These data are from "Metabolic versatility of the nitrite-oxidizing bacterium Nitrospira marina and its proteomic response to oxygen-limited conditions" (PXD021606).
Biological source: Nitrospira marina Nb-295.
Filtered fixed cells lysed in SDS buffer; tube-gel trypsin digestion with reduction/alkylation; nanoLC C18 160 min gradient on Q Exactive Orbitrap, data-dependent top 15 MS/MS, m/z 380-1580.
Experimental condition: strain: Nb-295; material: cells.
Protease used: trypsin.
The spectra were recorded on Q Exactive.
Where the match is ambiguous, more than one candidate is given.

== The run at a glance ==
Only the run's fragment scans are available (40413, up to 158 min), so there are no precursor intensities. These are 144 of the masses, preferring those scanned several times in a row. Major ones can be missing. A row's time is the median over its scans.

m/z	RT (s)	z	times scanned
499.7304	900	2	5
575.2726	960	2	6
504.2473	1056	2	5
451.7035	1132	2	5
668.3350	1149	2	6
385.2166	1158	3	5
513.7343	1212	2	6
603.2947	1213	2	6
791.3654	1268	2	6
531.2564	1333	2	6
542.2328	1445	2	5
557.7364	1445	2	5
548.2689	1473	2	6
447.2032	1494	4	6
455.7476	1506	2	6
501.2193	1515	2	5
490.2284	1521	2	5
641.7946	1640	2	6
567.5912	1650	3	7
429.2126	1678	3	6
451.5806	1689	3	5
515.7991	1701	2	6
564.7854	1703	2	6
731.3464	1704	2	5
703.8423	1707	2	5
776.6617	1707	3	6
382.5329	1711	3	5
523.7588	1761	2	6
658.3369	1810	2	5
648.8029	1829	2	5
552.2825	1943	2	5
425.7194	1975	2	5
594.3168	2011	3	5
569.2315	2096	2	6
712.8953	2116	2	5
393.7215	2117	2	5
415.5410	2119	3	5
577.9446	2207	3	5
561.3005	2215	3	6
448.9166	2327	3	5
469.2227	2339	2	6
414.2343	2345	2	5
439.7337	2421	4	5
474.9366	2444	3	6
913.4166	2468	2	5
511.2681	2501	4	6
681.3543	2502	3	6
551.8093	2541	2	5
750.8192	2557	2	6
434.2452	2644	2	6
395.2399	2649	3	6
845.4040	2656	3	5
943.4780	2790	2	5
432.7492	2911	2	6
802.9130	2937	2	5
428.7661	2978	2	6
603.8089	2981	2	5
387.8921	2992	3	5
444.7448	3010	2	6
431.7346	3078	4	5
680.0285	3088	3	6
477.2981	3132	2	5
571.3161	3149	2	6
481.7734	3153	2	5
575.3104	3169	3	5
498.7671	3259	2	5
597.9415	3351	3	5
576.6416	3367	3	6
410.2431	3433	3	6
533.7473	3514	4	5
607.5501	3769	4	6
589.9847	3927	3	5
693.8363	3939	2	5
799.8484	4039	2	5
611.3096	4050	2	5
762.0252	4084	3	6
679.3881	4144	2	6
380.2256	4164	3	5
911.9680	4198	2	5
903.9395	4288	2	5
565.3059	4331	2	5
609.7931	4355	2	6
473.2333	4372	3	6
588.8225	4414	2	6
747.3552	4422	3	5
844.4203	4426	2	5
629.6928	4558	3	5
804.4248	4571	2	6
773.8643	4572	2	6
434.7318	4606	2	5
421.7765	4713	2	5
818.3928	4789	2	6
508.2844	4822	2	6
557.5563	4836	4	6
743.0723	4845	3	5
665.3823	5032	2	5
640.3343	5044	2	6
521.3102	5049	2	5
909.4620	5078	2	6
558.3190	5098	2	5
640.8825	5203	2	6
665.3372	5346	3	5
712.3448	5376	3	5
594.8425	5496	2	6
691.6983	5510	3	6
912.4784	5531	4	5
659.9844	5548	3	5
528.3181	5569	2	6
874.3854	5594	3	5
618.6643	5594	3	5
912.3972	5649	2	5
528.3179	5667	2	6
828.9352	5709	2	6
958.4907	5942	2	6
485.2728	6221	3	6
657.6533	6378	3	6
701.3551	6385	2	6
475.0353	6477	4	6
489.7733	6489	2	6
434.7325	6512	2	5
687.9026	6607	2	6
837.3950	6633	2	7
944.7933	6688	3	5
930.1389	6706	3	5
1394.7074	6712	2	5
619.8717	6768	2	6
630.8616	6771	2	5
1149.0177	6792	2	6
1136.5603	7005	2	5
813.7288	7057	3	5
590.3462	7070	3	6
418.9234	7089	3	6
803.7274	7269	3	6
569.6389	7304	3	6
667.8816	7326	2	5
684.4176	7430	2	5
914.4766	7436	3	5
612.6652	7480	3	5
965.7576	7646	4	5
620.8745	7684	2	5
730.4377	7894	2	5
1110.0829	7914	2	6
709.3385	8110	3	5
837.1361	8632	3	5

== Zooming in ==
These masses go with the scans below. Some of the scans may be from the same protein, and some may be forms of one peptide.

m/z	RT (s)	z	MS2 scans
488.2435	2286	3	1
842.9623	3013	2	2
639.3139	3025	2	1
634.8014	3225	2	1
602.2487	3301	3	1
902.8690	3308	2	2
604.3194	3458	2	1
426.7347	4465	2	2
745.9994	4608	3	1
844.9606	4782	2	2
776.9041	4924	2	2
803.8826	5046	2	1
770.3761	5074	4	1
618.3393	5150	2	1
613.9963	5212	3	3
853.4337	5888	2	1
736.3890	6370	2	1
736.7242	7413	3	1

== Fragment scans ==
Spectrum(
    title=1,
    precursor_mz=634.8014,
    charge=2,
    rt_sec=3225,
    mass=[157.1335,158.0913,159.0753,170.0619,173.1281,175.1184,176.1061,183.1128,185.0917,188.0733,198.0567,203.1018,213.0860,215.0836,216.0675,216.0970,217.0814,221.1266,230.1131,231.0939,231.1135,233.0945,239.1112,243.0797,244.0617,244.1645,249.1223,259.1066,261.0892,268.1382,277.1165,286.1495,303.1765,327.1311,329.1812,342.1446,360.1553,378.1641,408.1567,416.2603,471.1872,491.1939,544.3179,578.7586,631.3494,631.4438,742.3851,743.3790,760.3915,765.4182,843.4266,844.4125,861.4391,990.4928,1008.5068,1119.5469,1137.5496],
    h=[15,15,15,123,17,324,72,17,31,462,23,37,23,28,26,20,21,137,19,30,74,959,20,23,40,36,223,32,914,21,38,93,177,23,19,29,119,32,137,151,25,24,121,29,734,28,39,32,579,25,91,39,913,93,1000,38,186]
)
Top hit: MEFTETQINR (confidence 99%)
From: Molybdopterin-synthase adenylyltransferase (thiF, D8PE90, Nitrospira defluvii)
Annotated peaks: 158.0913 (y1-NH3) | 175.1184 (y1) | 221.1266 (int. FT-CO) | 230.1131 (int. TQ) | 231.1135 (int. FT-H2O) | 233.0945 (a2) | 243.0797 (b2-H2O) | 249.1223 (int. FT) | 259.1066 (int. EF-H2O) | 261.0892 (b2) | 277.1165 (int. EF) | 360.1553 (int. EFT-H2O) | 378.1641 (int. EFT) | 408.1567 (b3) | 491.1939 (b4-H2O) | 631.3494 (y5) | 742.3851 (y6-H2O) | 760.3915 (y6) | 843.4266 (y7-H2O) | 844.4125 (y7-NH3) | 861.4391 (y7) | 990.4928 (y8-H2O) | 1008.5068 (y8) | 1119.5469 (y9-H2O) | 1137.5496 (y9)

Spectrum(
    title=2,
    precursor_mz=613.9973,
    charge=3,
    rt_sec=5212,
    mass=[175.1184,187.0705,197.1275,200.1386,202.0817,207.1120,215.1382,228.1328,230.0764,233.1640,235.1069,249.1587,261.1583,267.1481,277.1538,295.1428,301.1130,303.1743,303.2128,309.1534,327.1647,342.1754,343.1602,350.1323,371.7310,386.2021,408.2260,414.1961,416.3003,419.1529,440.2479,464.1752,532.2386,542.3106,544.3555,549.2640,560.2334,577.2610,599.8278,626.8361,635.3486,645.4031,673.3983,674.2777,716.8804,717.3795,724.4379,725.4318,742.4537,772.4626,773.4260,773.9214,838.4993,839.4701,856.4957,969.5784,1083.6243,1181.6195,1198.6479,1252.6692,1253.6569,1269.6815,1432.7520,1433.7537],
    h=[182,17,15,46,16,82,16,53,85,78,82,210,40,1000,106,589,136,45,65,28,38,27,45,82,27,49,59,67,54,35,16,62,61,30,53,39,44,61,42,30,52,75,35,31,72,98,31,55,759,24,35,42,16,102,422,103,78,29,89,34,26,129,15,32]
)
Top hit: FFLYADNLNPTQLKR (confidence 99%)
From: Gamma-glutamylcyclotransferase (NITMOv2_1740, A0A0K2GB37, Nitrospira moscoviensis)
Annotated peaks: 175.1184 (y1) | 187.0705 (int. AD) | 200.1386 (y3-NH3++) | 202.0817 (int. DN-CO) | 207.1120 (int. YA-CO) | 228.1328 (int. NL) | 230.0764 (int. DN) | 233.1640 (int. FL-CO) | 235.1069 (int. YA) | 249.1587 (int. LY-CO) | 261.1583 (int. FL) | 267.1481 (a2) | 277.1538 (int. LY) | 295.1428 (b2) | 301.1130 (int. ADN) | 303.2128 (y2) | 309.1534 (int. PTQ-H2O) | 327.1647 (int. PTQ) | 342.1754 (int. NLN) | 343.1602 (int. DNL) | 350.1323 (int. YAD) | 371.7310 (y6++) | 408.2260 (b3) | 414.1961 (int. ADNL) | 416.3003 (y3) | 440.2479 (int. PTQL) | 464.1752 (int. YADN) | 542.3106 (y9++) | 544.3555 (y4) | 599.8278 (y10++) | 626.8361 (y11-NH3++) | 635.3486 (y11++) | 645.4031 (y5) | 716.8804 (y12++) | 717.3795 (y12++ isotope) | 724.4379 (y6-H2O) | 725.4318 (y6-NH3) | 742.4537 (y6) | 773.4260 (y13++) | 773.9214 (y13++ isotope) | 839.4701 (y7-NH3) | 856.4957 (y7) | 969.5784 (y8) | 1083.6243 (y9) | 1181.6195 (y10-NH3) | 1198.6479 (y10) | 1252.6692 (y11-NH3) | 1269.6815 (y11) | 1432.7520 (y12)

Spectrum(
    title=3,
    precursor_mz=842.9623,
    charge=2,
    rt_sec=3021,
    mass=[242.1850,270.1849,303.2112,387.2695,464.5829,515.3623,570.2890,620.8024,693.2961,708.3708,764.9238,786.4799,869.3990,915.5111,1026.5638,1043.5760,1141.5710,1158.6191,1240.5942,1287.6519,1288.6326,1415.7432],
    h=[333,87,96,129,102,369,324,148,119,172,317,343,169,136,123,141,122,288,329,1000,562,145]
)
Top hit: GVLKEDQEGVDVLRK (confidence 99%)
From: Uncharacterized protein (NSPZN2_160060, A0ABN7LDM9, Nitrospira defluvii)
Annotated peaks: 242.1850 (a3) | 270.1849 (b3) | 303.2112 (y2) | 515.3623 (y4) | 708.3708 (y12++) | 764.9238 (y13++) | 786.4799 (y7) | 915.5111 (y8) | 1026.5638 (y9-NH3) | 1043.5760 (y9) | 1141.5710 (y10-NH3) | 1158.6191 (y10) | 1287.6519 (y11) | 1415.7432 (y12)

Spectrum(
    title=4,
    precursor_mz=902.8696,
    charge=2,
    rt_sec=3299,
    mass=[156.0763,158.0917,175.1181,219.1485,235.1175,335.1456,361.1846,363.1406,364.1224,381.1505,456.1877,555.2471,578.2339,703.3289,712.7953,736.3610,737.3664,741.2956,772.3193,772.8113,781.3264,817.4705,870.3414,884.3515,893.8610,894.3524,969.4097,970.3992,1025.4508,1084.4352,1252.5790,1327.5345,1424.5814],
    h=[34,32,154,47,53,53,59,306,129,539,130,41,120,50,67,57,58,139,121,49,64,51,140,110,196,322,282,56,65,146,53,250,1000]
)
Top hit: ENHPGWDVEYGAC(+57.02)DR (confidence 99%)
From: Uncharacterized protein (NSPZN2_160060, A0ABN7LDM9, Nitrospira defluvii)
Annotated peaks: 158.0917 (y1-NH3) | 175.1181 (y1) | 235.1175 (int. HP) | 363.1406 (b3-H2O) | 364.1224 (b3-NH3) | 381.1505 (b3) | 456.1877 (int. PGWD) | 578.2339 (y5) | 712.7953 (y12++) | 741.2956 (y6) | 772.3193 (y13-H2O++) | 772.8113 (y13-NH3++) | 781.3264 (y13++) | 870.3414 (y7) | 893.8610 (prec-H2O++) | 894.3524 (prec-NH3++) | 969.4097 (y8) | 1084.4352 (y9) | 1327.5345 (y11) | 1424.5814 (y12)

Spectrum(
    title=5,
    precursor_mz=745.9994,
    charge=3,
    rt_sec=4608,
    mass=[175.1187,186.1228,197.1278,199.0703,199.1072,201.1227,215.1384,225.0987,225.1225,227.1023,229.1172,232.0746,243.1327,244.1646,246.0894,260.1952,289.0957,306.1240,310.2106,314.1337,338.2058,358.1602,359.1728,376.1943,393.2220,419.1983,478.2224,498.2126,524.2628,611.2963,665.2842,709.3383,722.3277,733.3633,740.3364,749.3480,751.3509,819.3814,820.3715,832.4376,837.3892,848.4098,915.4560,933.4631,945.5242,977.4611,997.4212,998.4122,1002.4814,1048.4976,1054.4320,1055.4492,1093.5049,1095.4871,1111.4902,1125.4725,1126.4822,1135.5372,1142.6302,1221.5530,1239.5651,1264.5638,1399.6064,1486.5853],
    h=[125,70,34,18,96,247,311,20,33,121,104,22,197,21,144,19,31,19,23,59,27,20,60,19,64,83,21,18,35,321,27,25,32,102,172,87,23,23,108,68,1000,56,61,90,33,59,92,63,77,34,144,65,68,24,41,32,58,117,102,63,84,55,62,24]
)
Top hit: ELIEQ(+0.98)HSLC(+57.02)AGC(+57.02)PESMAFR (confidence 95%)
From: Pyruvate:ferredoxin oxidoreductase, beta subunit (porB, A0A0K2G8G1, Nitrospira moscoviensis)
Annotated peaks: 175.1187 (y1) | 199.1072 (int. PE-CO) | 201.1227 (int. SL) | 215.1384 (a2) | 225.0987 (int. HS) | 225.1225 (b2-H2O) | 227.1023 (int. PE) | 232.0746 (int. C(+57.02)A) | 243.1327 (b2) | 289.0957 (int. C(+57.02)AG) | 314.1337 (int. PES) | 338.2058 (b3-H2O) | 376.1943 (y3-NH3) | 393.2220 (y3) | 419.1983 (y7++) | 498.2126 (int. HSLC(+57.02)) | 524.2628 (y4) | 611.2963 (y5) | 665.2842 (y17+++) | 722.3277 (y6-H2O) | 740.3364 (y6) | 751.3509 (b6) | 819.3814 (y7-H2O) | 820.3715 (b7-H2O) | 837.3892 (y7) | 933.4631 (b8-H2O) | 997.4212 (y8) | 1054.4320 (y9) | 1093.5049 (b9-H2O) | 1111.4902 (b9) | 1125.4725 (y10) | 1221.5530 (b11-H2O) | 1239.5651 (b11) | 1399.6064 (b12)

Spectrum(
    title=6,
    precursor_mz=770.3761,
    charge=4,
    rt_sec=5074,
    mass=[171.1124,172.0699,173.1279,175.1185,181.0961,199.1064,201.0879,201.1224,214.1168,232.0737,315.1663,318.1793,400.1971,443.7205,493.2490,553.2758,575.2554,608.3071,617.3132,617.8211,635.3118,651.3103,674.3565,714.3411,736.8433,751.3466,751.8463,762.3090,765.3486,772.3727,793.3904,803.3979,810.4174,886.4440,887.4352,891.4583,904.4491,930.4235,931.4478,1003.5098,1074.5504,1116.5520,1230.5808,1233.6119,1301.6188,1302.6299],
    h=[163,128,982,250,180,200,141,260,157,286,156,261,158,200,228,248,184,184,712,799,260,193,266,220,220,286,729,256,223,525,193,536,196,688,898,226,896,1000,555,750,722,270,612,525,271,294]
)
Top hit: unassigned

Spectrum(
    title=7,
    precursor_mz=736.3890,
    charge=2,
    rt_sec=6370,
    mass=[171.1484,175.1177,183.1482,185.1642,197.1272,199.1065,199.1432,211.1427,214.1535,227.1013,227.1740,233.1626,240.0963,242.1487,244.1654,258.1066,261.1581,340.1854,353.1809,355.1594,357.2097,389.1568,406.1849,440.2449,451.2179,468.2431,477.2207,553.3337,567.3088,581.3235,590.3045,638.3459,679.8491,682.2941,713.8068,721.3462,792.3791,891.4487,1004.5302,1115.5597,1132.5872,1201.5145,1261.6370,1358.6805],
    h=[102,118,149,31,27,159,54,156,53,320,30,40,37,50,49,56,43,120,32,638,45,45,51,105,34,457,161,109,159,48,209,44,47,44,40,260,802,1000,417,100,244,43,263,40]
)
Top hit: unassigned

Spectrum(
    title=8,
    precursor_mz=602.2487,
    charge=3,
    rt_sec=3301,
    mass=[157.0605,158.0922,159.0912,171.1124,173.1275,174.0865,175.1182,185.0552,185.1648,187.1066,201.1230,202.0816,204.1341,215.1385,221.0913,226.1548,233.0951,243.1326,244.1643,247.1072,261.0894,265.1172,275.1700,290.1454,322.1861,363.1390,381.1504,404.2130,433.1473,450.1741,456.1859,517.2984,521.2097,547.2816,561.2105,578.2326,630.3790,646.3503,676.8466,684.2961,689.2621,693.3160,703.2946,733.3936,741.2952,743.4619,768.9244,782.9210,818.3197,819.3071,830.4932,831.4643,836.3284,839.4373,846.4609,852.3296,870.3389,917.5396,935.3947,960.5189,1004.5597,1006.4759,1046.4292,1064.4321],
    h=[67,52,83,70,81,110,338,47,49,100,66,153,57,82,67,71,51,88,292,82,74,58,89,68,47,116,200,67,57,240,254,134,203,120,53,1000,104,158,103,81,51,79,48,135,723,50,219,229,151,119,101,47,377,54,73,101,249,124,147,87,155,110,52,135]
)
The same neutral mass as scan 4, at another charge and at about the same time. Shared peaks include that scan's b3, y1, y5, y6 and y7.
Top hit: ENHPGWDVEYGAC(+57.02)DR (confidence 99%)
From: Uncharacterized protein (NSPZN2_160060, A0ABN7LDM9, Nitrospira defluvii)
Annotated peaks: 158.0922 (y1-NH3) | 159.0912 (imm. W) | 175.1182 (y1) | 221.0913 (int. YG) | 290.1454 (y2) | 363.1390 (b3-H2O) | 381.1504 (b3) | 433.1473 (y3-NH3) | 450.1741 (y3) | 456.1859 (int. PGWD) | 521.2097 (y4) | 561.2105 (y5-NH3) | 578.2326 (y5) | 684.2961 (int. PGWDVE) | 703.2946 (b6-H2O) | 741.2952 (y6) | 818.3197 (b7-H2O) | 819.3071 (b7-NH3) | 836.3284 (b7) | 852.3296 (y7-H2O) | 870.3389 (y7) | 935.3947 (b8) | 1046.4292 (b9-H2O) | 1064.4321 (b9)

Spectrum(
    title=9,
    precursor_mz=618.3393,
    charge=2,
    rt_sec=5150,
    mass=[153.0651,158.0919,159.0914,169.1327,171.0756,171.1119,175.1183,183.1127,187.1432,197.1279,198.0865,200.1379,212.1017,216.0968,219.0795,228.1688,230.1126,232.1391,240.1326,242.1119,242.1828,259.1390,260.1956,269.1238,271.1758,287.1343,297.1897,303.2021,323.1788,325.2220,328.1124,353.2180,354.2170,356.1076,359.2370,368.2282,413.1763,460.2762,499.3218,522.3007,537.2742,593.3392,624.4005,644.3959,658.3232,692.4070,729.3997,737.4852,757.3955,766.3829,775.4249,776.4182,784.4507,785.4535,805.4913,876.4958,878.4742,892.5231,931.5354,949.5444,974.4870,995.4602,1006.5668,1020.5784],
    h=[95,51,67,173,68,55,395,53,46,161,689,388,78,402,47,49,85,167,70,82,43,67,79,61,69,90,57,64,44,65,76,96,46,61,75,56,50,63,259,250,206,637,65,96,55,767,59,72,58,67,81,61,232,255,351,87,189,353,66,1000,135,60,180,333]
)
Top hit: GSAAGSLVAYALR (confidence 99%)
From: DNA polymerase III subunit alpha (dnaE, A0ABN7LVA2, Nitrospira defluvii)
Annotated peaks: 158.0919 (y1-NH3) | 171.1119 (int. VA) | 175.1183 (y1) | 198.0865 (b3-H2O) | 212.1017 (int. SAA-H2O) | 216.0968 (b3) | 230.1126 (int. SAA) | 259.1390 (a4) | 269.1238 (b4-H2O) | 271.1758 (y2-NH3) | 287.1343 (b4) | 359.2370 (y3) | 413.1763 (b6-H2O) | 522.3007 (y4) | 593.3392 (y5) | 692.4070 (y6) | 805.4913 (y7) | 892.5231 (y8) | 931.5354 (y9-H2O) | 949.5444 (y9) | 1020.5784 (y10)

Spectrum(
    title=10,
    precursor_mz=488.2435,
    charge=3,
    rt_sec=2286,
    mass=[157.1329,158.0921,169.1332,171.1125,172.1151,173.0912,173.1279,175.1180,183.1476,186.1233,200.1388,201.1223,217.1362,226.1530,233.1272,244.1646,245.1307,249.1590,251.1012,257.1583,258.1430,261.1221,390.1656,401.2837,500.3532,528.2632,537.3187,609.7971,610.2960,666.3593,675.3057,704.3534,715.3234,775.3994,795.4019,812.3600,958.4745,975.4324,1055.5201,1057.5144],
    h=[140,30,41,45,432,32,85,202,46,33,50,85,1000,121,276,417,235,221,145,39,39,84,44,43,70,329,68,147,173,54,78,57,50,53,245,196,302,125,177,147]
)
Top hit: MLYPYEERHPK (confidence 99%)
From: Putative Nitrite oxidoreductase, beta subunit (NITMOv2_4027, A0A0K2GHK9, Nitrospira moscoviensis)
Annotated peaks: 217.1362 (a2) | 226.1530 (y2-H2O) | 233.1272 (int. YP-CO) | 244.1646 (y2) | 245.1307 (b2) | 261.1221 (int. YP) | 390.1656 (int. PYE) | 528.2632 (y8++) | 537.3187 (y4) | 609.7971 (y9++) | 610.2960 (y9++ isotope) | 666.3593 (y5) | 675.3057 (int. PYEER) | 795.4019 (y6) | 812.3600 (int. PYEERH) | 958.4745 (y7) | 1055.5201 (y8)

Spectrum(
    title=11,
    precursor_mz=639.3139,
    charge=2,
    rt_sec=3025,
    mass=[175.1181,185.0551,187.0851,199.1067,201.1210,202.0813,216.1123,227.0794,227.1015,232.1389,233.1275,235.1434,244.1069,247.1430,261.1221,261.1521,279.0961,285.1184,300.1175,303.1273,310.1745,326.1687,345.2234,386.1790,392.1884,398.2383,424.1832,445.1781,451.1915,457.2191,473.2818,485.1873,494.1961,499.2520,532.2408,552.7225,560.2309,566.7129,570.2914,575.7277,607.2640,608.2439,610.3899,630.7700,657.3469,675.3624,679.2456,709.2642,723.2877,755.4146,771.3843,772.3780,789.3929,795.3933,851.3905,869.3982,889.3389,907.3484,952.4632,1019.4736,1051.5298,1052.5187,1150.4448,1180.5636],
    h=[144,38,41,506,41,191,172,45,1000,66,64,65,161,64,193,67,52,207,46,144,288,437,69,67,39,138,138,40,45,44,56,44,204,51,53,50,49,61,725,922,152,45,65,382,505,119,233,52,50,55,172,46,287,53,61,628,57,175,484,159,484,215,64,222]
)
Top hit: PEVYNW(+15.99)QLGR (confidence 90%)
From: Putative Nitrite oxidoreductase, beta subunit (NITMOv2_4027, A0A0K2GHK9, Nitrospira moscoviensis)
Annotated peaks: 175.1181 (y1) | 199.1067 (a2) | 227.1015 (b2) | 232.1389 (y2) | 326.1687 (b3) | 345.2234 (y3) | 445.1781 (int. NW(+15.99)Q) | 473.2818 (y4) | 608.2439 (int. YNW(+15.99)Q) | 675.3624 (y5) | 772.3780 (y6-NH3) | 789.3929 (y6) | 952.4632 (y7) | 1051.5298 (y8) | 1180.5636 (y9)

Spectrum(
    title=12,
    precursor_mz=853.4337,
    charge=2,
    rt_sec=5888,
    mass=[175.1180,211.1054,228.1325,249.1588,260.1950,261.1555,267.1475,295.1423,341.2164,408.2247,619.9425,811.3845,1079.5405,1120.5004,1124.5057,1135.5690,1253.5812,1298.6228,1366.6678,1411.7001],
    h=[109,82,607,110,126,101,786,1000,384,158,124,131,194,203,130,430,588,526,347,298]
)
Top hit: FFLYADNLNPTQLK + a sodium ion in place of a proton (+21.982 Da) (site open) (confidence 40%); else none of these (confidence 60%)
From: Gamma-glutamylcyclotransferase (NITMOv2_1740, A0A0K2GB37, Nitrospira moscoviensis), if the peptide is right
Annotated peaks: 228.1325 (int. NL) | 260.1950 (y2) | 261.1555 (int. FL) | 267.1475 (a2) | 295.1423 (b2) | 408.2247 (b3) | 1120.5004 (b9) | 1135.5690 (y10) | 1298.6228 (y11) | 1411.7001 (y12)

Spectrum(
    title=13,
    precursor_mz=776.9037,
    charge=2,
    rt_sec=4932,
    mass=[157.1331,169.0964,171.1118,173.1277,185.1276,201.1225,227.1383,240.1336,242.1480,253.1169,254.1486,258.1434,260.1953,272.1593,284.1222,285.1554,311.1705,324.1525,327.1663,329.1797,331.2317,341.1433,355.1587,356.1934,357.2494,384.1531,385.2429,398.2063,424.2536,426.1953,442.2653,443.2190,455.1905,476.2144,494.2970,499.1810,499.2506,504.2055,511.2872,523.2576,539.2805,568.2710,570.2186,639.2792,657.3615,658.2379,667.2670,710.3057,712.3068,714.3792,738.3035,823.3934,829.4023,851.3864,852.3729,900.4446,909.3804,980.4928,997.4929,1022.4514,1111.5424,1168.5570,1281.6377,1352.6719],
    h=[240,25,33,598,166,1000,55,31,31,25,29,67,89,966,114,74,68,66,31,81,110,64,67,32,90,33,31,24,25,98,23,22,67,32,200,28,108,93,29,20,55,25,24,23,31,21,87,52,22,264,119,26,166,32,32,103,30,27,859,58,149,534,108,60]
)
Top hit: SLAIGNPADGYYALK (confidence 99%)
From: Threonine synthase (thrC, A0ABN7L5L0, Nitrospira defluvii)
Annotated peaks: 157.1331 (int. LA-CO) | 169.0964 (int. PA) | 171.1118 (int. IG) | 173.1277 (a2) | 185.1276 (int. LA) | 201.1225 (b2) | 242.1480 (int. AIG) | 254.1486 (b3-H2O) | 260.1953 (y2) | 272.1593 (b3) | 284.1222 (int. PAD) | 285.1554 (int. IGN) | 331.2317 (y3) | 341.1433 (int. PADG) | 356.1934 (int. AIGN) | 357.2494 (a4) | 384.1531 (int. GYY) | 385.2429 (b4) | 424.2536 (b5-H2O) | 442.2653 (b5) | 455.1905 (int. GYYA) | 494.2970 (y4) | 499.1810 (int. DGYY) | 499.2506 (y9++) | 504.2055 (int. PADGY) | 539.2805 (b6-NH3) | 657.3615 (y5) | 667.2670 (int. PADGYY) | 714.3792 (y6) | 829.4023 (y7) | 900.4446 (y8) | 997.4929 (y9) | 1111.5424 (y10) | 1168.5570 (y11) | 1281.6377 (y12) | 1352.6719 (y13)

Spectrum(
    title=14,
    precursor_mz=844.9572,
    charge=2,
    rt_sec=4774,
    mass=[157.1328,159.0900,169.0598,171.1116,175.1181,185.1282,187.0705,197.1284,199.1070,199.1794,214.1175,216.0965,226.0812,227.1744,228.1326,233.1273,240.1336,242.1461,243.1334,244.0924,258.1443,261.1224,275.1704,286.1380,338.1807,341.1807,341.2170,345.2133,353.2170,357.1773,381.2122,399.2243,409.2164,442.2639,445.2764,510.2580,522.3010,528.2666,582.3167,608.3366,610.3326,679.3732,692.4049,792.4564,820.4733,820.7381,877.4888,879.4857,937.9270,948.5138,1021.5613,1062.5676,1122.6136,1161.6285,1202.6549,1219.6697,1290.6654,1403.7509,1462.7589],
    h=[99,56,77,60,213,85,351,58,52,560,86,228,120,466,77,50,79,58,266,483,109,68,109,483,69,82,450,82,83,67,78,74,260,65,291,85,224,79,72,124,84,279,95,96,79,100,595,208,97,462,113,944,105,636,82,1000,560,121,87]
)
Top hit: IINEPTAASLAYGLQK (confidence 90%)
From: Chaperone protein DnaK (hscA, D8P865, Nitrospira defluvii)
Annotated peaks: 199.1794 (a2) | 227.1744 (b2) | 258.1443 (y2-NH3) | 275.1704 (y2) | 341.1807 (int. PTAA) | 341.2170 (b3) | 357.1773 (int. INE) | 445.2764 (y4) | 608.3366 (y5) | 610.3326 (y12++) | 679.3732 (y6) | 792.4564 (y7) | 879.4857 (y8) | 1021.5613 (y10) | 1122.6136 (y11) | 1219.6697 (y12) | 1462.7589 (y14)

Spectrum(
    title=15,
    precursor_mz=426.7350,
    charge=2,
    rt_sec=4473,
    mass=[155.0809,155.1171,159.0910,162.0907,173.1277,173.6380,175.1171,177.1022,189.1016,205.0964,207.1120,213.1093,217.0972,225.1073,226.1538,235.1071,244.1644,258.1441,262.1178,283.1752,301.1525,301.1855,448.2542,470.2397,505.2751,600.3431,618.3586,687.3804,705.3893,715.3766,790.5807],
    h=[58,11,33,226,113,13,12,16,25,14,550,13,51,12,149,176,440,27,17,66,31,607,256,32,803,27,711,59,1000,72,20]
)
Top hit: FSLGFGPK (confidence 99%)
From: Zinc metalloprotease (ecfE, A0A0K2GA62, Nitrospira moscoviensis)
Annotated peaks: 155.0809 (int. GP) | 177.1022 (int. GF-CO) | 205.0964 (int. GF) | 207.1120 (a2) | 217.0972 (b2-H2O) | 226.1538 (y2-H2O) | 235.1071 (b2) | 244.1644 (y2) | 258.1441 (int. SLG) | 262.1178 (int. GFG) | 283.1752 (y3-H2O) | 301.1855 (y3) | 448.2542 (y4) | 505.2751 (y5) | 618.3586 (y6) | 687.3804 (y7-H2O) | 705.3893 (y7)

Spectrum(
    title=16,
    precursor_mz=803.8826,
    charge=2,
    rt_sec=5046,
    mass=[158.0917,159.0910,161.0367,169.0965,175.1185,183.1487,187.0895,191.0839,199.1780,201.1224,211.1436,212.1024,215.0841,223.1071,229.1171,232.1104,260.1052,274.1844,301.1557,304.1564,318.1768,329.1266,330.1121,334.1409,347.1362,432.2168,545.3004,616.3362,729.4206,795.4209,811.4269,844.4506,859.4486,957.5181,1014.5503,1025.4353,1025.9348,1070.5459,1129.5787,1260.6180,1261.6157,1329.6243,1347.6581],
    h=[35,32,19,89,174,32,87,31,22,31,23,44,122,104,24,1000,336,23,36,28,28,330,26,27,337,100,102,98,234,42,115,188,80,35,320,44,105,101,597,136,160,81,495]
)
Top hit: not identified

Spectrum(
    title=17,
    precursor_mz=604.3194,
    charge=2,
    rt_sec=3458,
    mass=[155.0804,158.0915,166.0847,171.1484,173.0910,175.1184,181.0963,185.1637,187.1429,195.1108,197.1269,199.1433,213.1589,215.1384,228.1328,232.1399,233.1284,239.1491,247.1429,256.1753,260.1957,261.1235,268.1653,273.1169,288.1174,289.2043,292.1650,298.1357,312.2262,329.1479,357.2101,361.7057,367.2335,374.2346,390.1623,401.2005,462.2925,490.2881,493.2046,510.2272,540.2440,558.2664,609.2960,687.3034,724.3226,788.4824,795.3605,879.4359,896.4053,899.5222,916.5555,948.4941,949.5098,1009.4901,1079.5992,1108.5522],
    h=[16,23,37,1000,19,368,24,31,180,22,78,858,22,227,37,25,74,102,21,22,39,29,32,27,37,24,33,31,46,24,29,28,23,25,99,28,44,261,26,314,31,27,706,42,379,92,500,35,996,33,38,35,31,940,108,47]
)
Top hit: VVITADVGYDR (confidence 99%)
From: a variant or close relative of Acetate--CoA ligase (acsA, A0A0K2GF43, Nitrospira moscoviensis)
Annotated peaks: 155.0804 (int. TA-H2O) | 158.0915 (y1-NH3) | 171.1484 (a2) | 173.0910 (int. TA) | 175.1184 (y1) | 185.1637 (int. VI-CO) | 187.1429 (int. IT-CO) | 197.1269 (int. IT-H2O) | 199.1433 (b2) | 213.1589 (int. VI) | 215.1384 (int. IT) | 273.1169 (y2-NH3) | 288.1174 (int. TAD) | 312.2262 (b3) | 401.2005 (int. ITAD) | 493.2046 (y4-NH3) | 510.2272 (y4) | 609.2960 (y5) | 724.3226 (y6) | 795.3605 (y7) | 896.4053 (y8) | 1009.4901 (y9) | 1108.5522 (y10)

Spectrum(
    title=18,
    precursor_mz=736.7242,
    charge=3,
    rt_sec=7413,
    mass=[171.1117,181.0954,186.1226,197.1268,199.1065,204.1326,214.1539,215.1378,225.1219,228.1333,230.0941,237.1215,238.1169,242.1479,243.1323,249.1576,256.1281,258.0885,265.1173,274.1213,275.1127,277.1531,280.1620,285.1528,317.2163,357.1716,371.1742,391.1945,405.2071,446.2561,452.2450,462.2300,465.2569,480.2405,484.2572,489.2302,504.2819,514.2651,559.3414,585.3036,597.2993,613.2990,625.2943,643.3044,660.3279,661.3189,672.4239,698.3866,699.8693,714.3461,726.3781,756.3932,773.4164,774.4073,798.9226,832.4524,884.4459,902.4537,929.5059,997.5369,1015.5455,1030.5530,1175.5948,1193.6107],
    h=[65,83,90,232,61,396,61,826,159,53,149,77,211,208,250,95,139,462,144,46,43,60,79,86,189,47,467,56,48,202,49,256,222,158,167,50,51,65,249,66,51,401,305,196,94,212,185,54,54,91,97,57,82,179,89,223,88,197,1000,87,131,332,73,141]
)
Top hit: EIGPTYLQLYTPC(+57.02)ILEIGK (confidence 50%); else EIGPTYIQLYTPC(+57.02)ILEIGK (confidence 50%)
Leucine and isoleucine cannot be told apart here.
From: Pyruvate:ferredoxin oxidoreductase, beta subunit (porB, A0A0K2G8G1, Nitrospira moscoviensis)
Annotated peaks (best match): 171.1117 (int. IG) | 181.0954 (int. PT-H2O) | 186.1226 (y2-H2O) | 199.1065 (int. PT) | 204.1326 (y2) | 214.1539 (int. LQ-CO) | 215.1378 (a2) | 225.1219 (b2-H2O) | 230.0941 (int. PC(+57.02)-CO) | 237.1215 (int. TY-CO) | 238.1169 (int. GPT-H2O) | 242.1479 (int. LQ) | 243.1323 (b2) | 249.1576 (int. YL-CO) | 256.1281 (int. GPT) | 258.0885 (int. PC(+57.02)) | 265.1173 (int. TY) | 274.1213 (int. C(+57.02)I) | 277.1531 (int. YL) | 317.2163 (y3) | 371.1742 (int. PC(+57.02)I) | 405.2071 (int. YLQ) | 446.2561 (y4) | 465.2569 (y8++) | 480.2405 (b5-H2O) | 484.2572 (int. PC(+57.02)IL) | 559.3414 (y5) | 613.2990 (int. PC(+57.02)ILE) | 643.3044 (b6-H2O) | 661.3189 (b6) | 672.4239 (y6) | 726.3781 (int. PC(+57.02)ILEI) | 756.3932 (b7-H2O) | 832.4524 (y7) | 884.4459 (b8-H2O) | 902.4537 (b8) | 929.5059 (y8) | 997.5369 (b9-H2O) | 1015.5455 (b9) | 1030.5530 (y9) | 1175.5948 (y10-H2O) | 1193.6107 (y10)

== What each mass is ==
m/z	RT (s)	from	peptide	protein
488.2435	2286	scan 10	MLYPYEERHPK	Putative Nitrite oxidoreductase, beta subunit (A0A0K2GHK9)
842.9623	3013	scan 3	GVLKEDQEGVDVLRK	Uncharacterized protein (A0ABN7LDM9)
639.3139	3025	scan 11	PEVYNW(+15.99)QLGR	Putative Nitrite oxidoreductase, beta subunit (A0A0K2GHK9)
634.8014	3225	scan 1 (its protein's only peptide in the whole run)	MEFTETQINR	thiF (rests on one peptide)
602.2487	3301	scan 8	ENHPGWDVEYGAC(+57.02)DR	Uncharacterized protein (A0ABN7LDM9)
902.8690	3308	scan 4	ENHPGWDVEYGAC(+57.02)DR	Uncharacterized protein (A0ABN7LDM9)
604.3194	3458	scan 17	VVITADVGYDR	a variant or close relative of acsA
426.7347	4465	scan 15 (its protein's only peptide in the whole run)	FSLGFGPK	ecfE (rests on one peptide)
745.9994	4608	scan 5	ELIEQ(+0.98)HSLC(+57.02)AGC(+57.02)PESMAFR	porB
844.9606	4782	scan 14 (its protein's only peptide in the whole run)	IINEPTAASLAYGLQK	hscA (rests on one peptide)
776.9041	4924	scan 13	SLAIGNPADGYYALK	thrC
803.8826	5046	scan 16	unknown	-
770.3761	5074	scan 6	unknown	-
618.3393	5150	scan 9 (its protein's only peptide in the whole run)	GSAAGSLVAYALR	dnaE (rests on one peptide)
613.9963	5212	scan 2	FFLYADNLNPTQLKR	Gamma-glutamylcyclotransferase (A0A0K2GB37)
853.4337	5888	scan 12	FFLYADNLNPTQLK, carrying a sodium ion in place of a proton (+21.982 Da) at an undetermined site (only a guess)	Gamma-glutamylcyclotransferase (A0A0K2GB37), if the peptide is right
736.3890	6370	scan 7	unknown	-
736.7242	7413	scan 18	EIGPTYLQLYTPC(+57.02)ILEIGK (I or L uncertain)	porB

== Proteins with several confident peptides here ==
- Scans 3, 4 and 8: 2 peptides of Uncharacterized protein (NSPZN2_160060, A0ABN7LDM9, Nitrospira defluvii). These scans cover residues 102-116 and 316-330 of its 343 residues.
- Scans 5 and 18: 2 peptides of Pyruvate:ferredoxin oxidoreductase, beta subunit (porB, A0A0K2G8G1, Nitrospira moscoviensis). These scans cover residues 44-62 and 228-246 of its 302 residues.
- Scans 10 and 11: 2 peptides of Putative Nitrite oxidoreductase, beta subunit (NITMOv2_4027, A0A0K2GHK9, Nitrospira moscoviensis). These scans cover residues 2-11 and 13-23 of its 429 residues.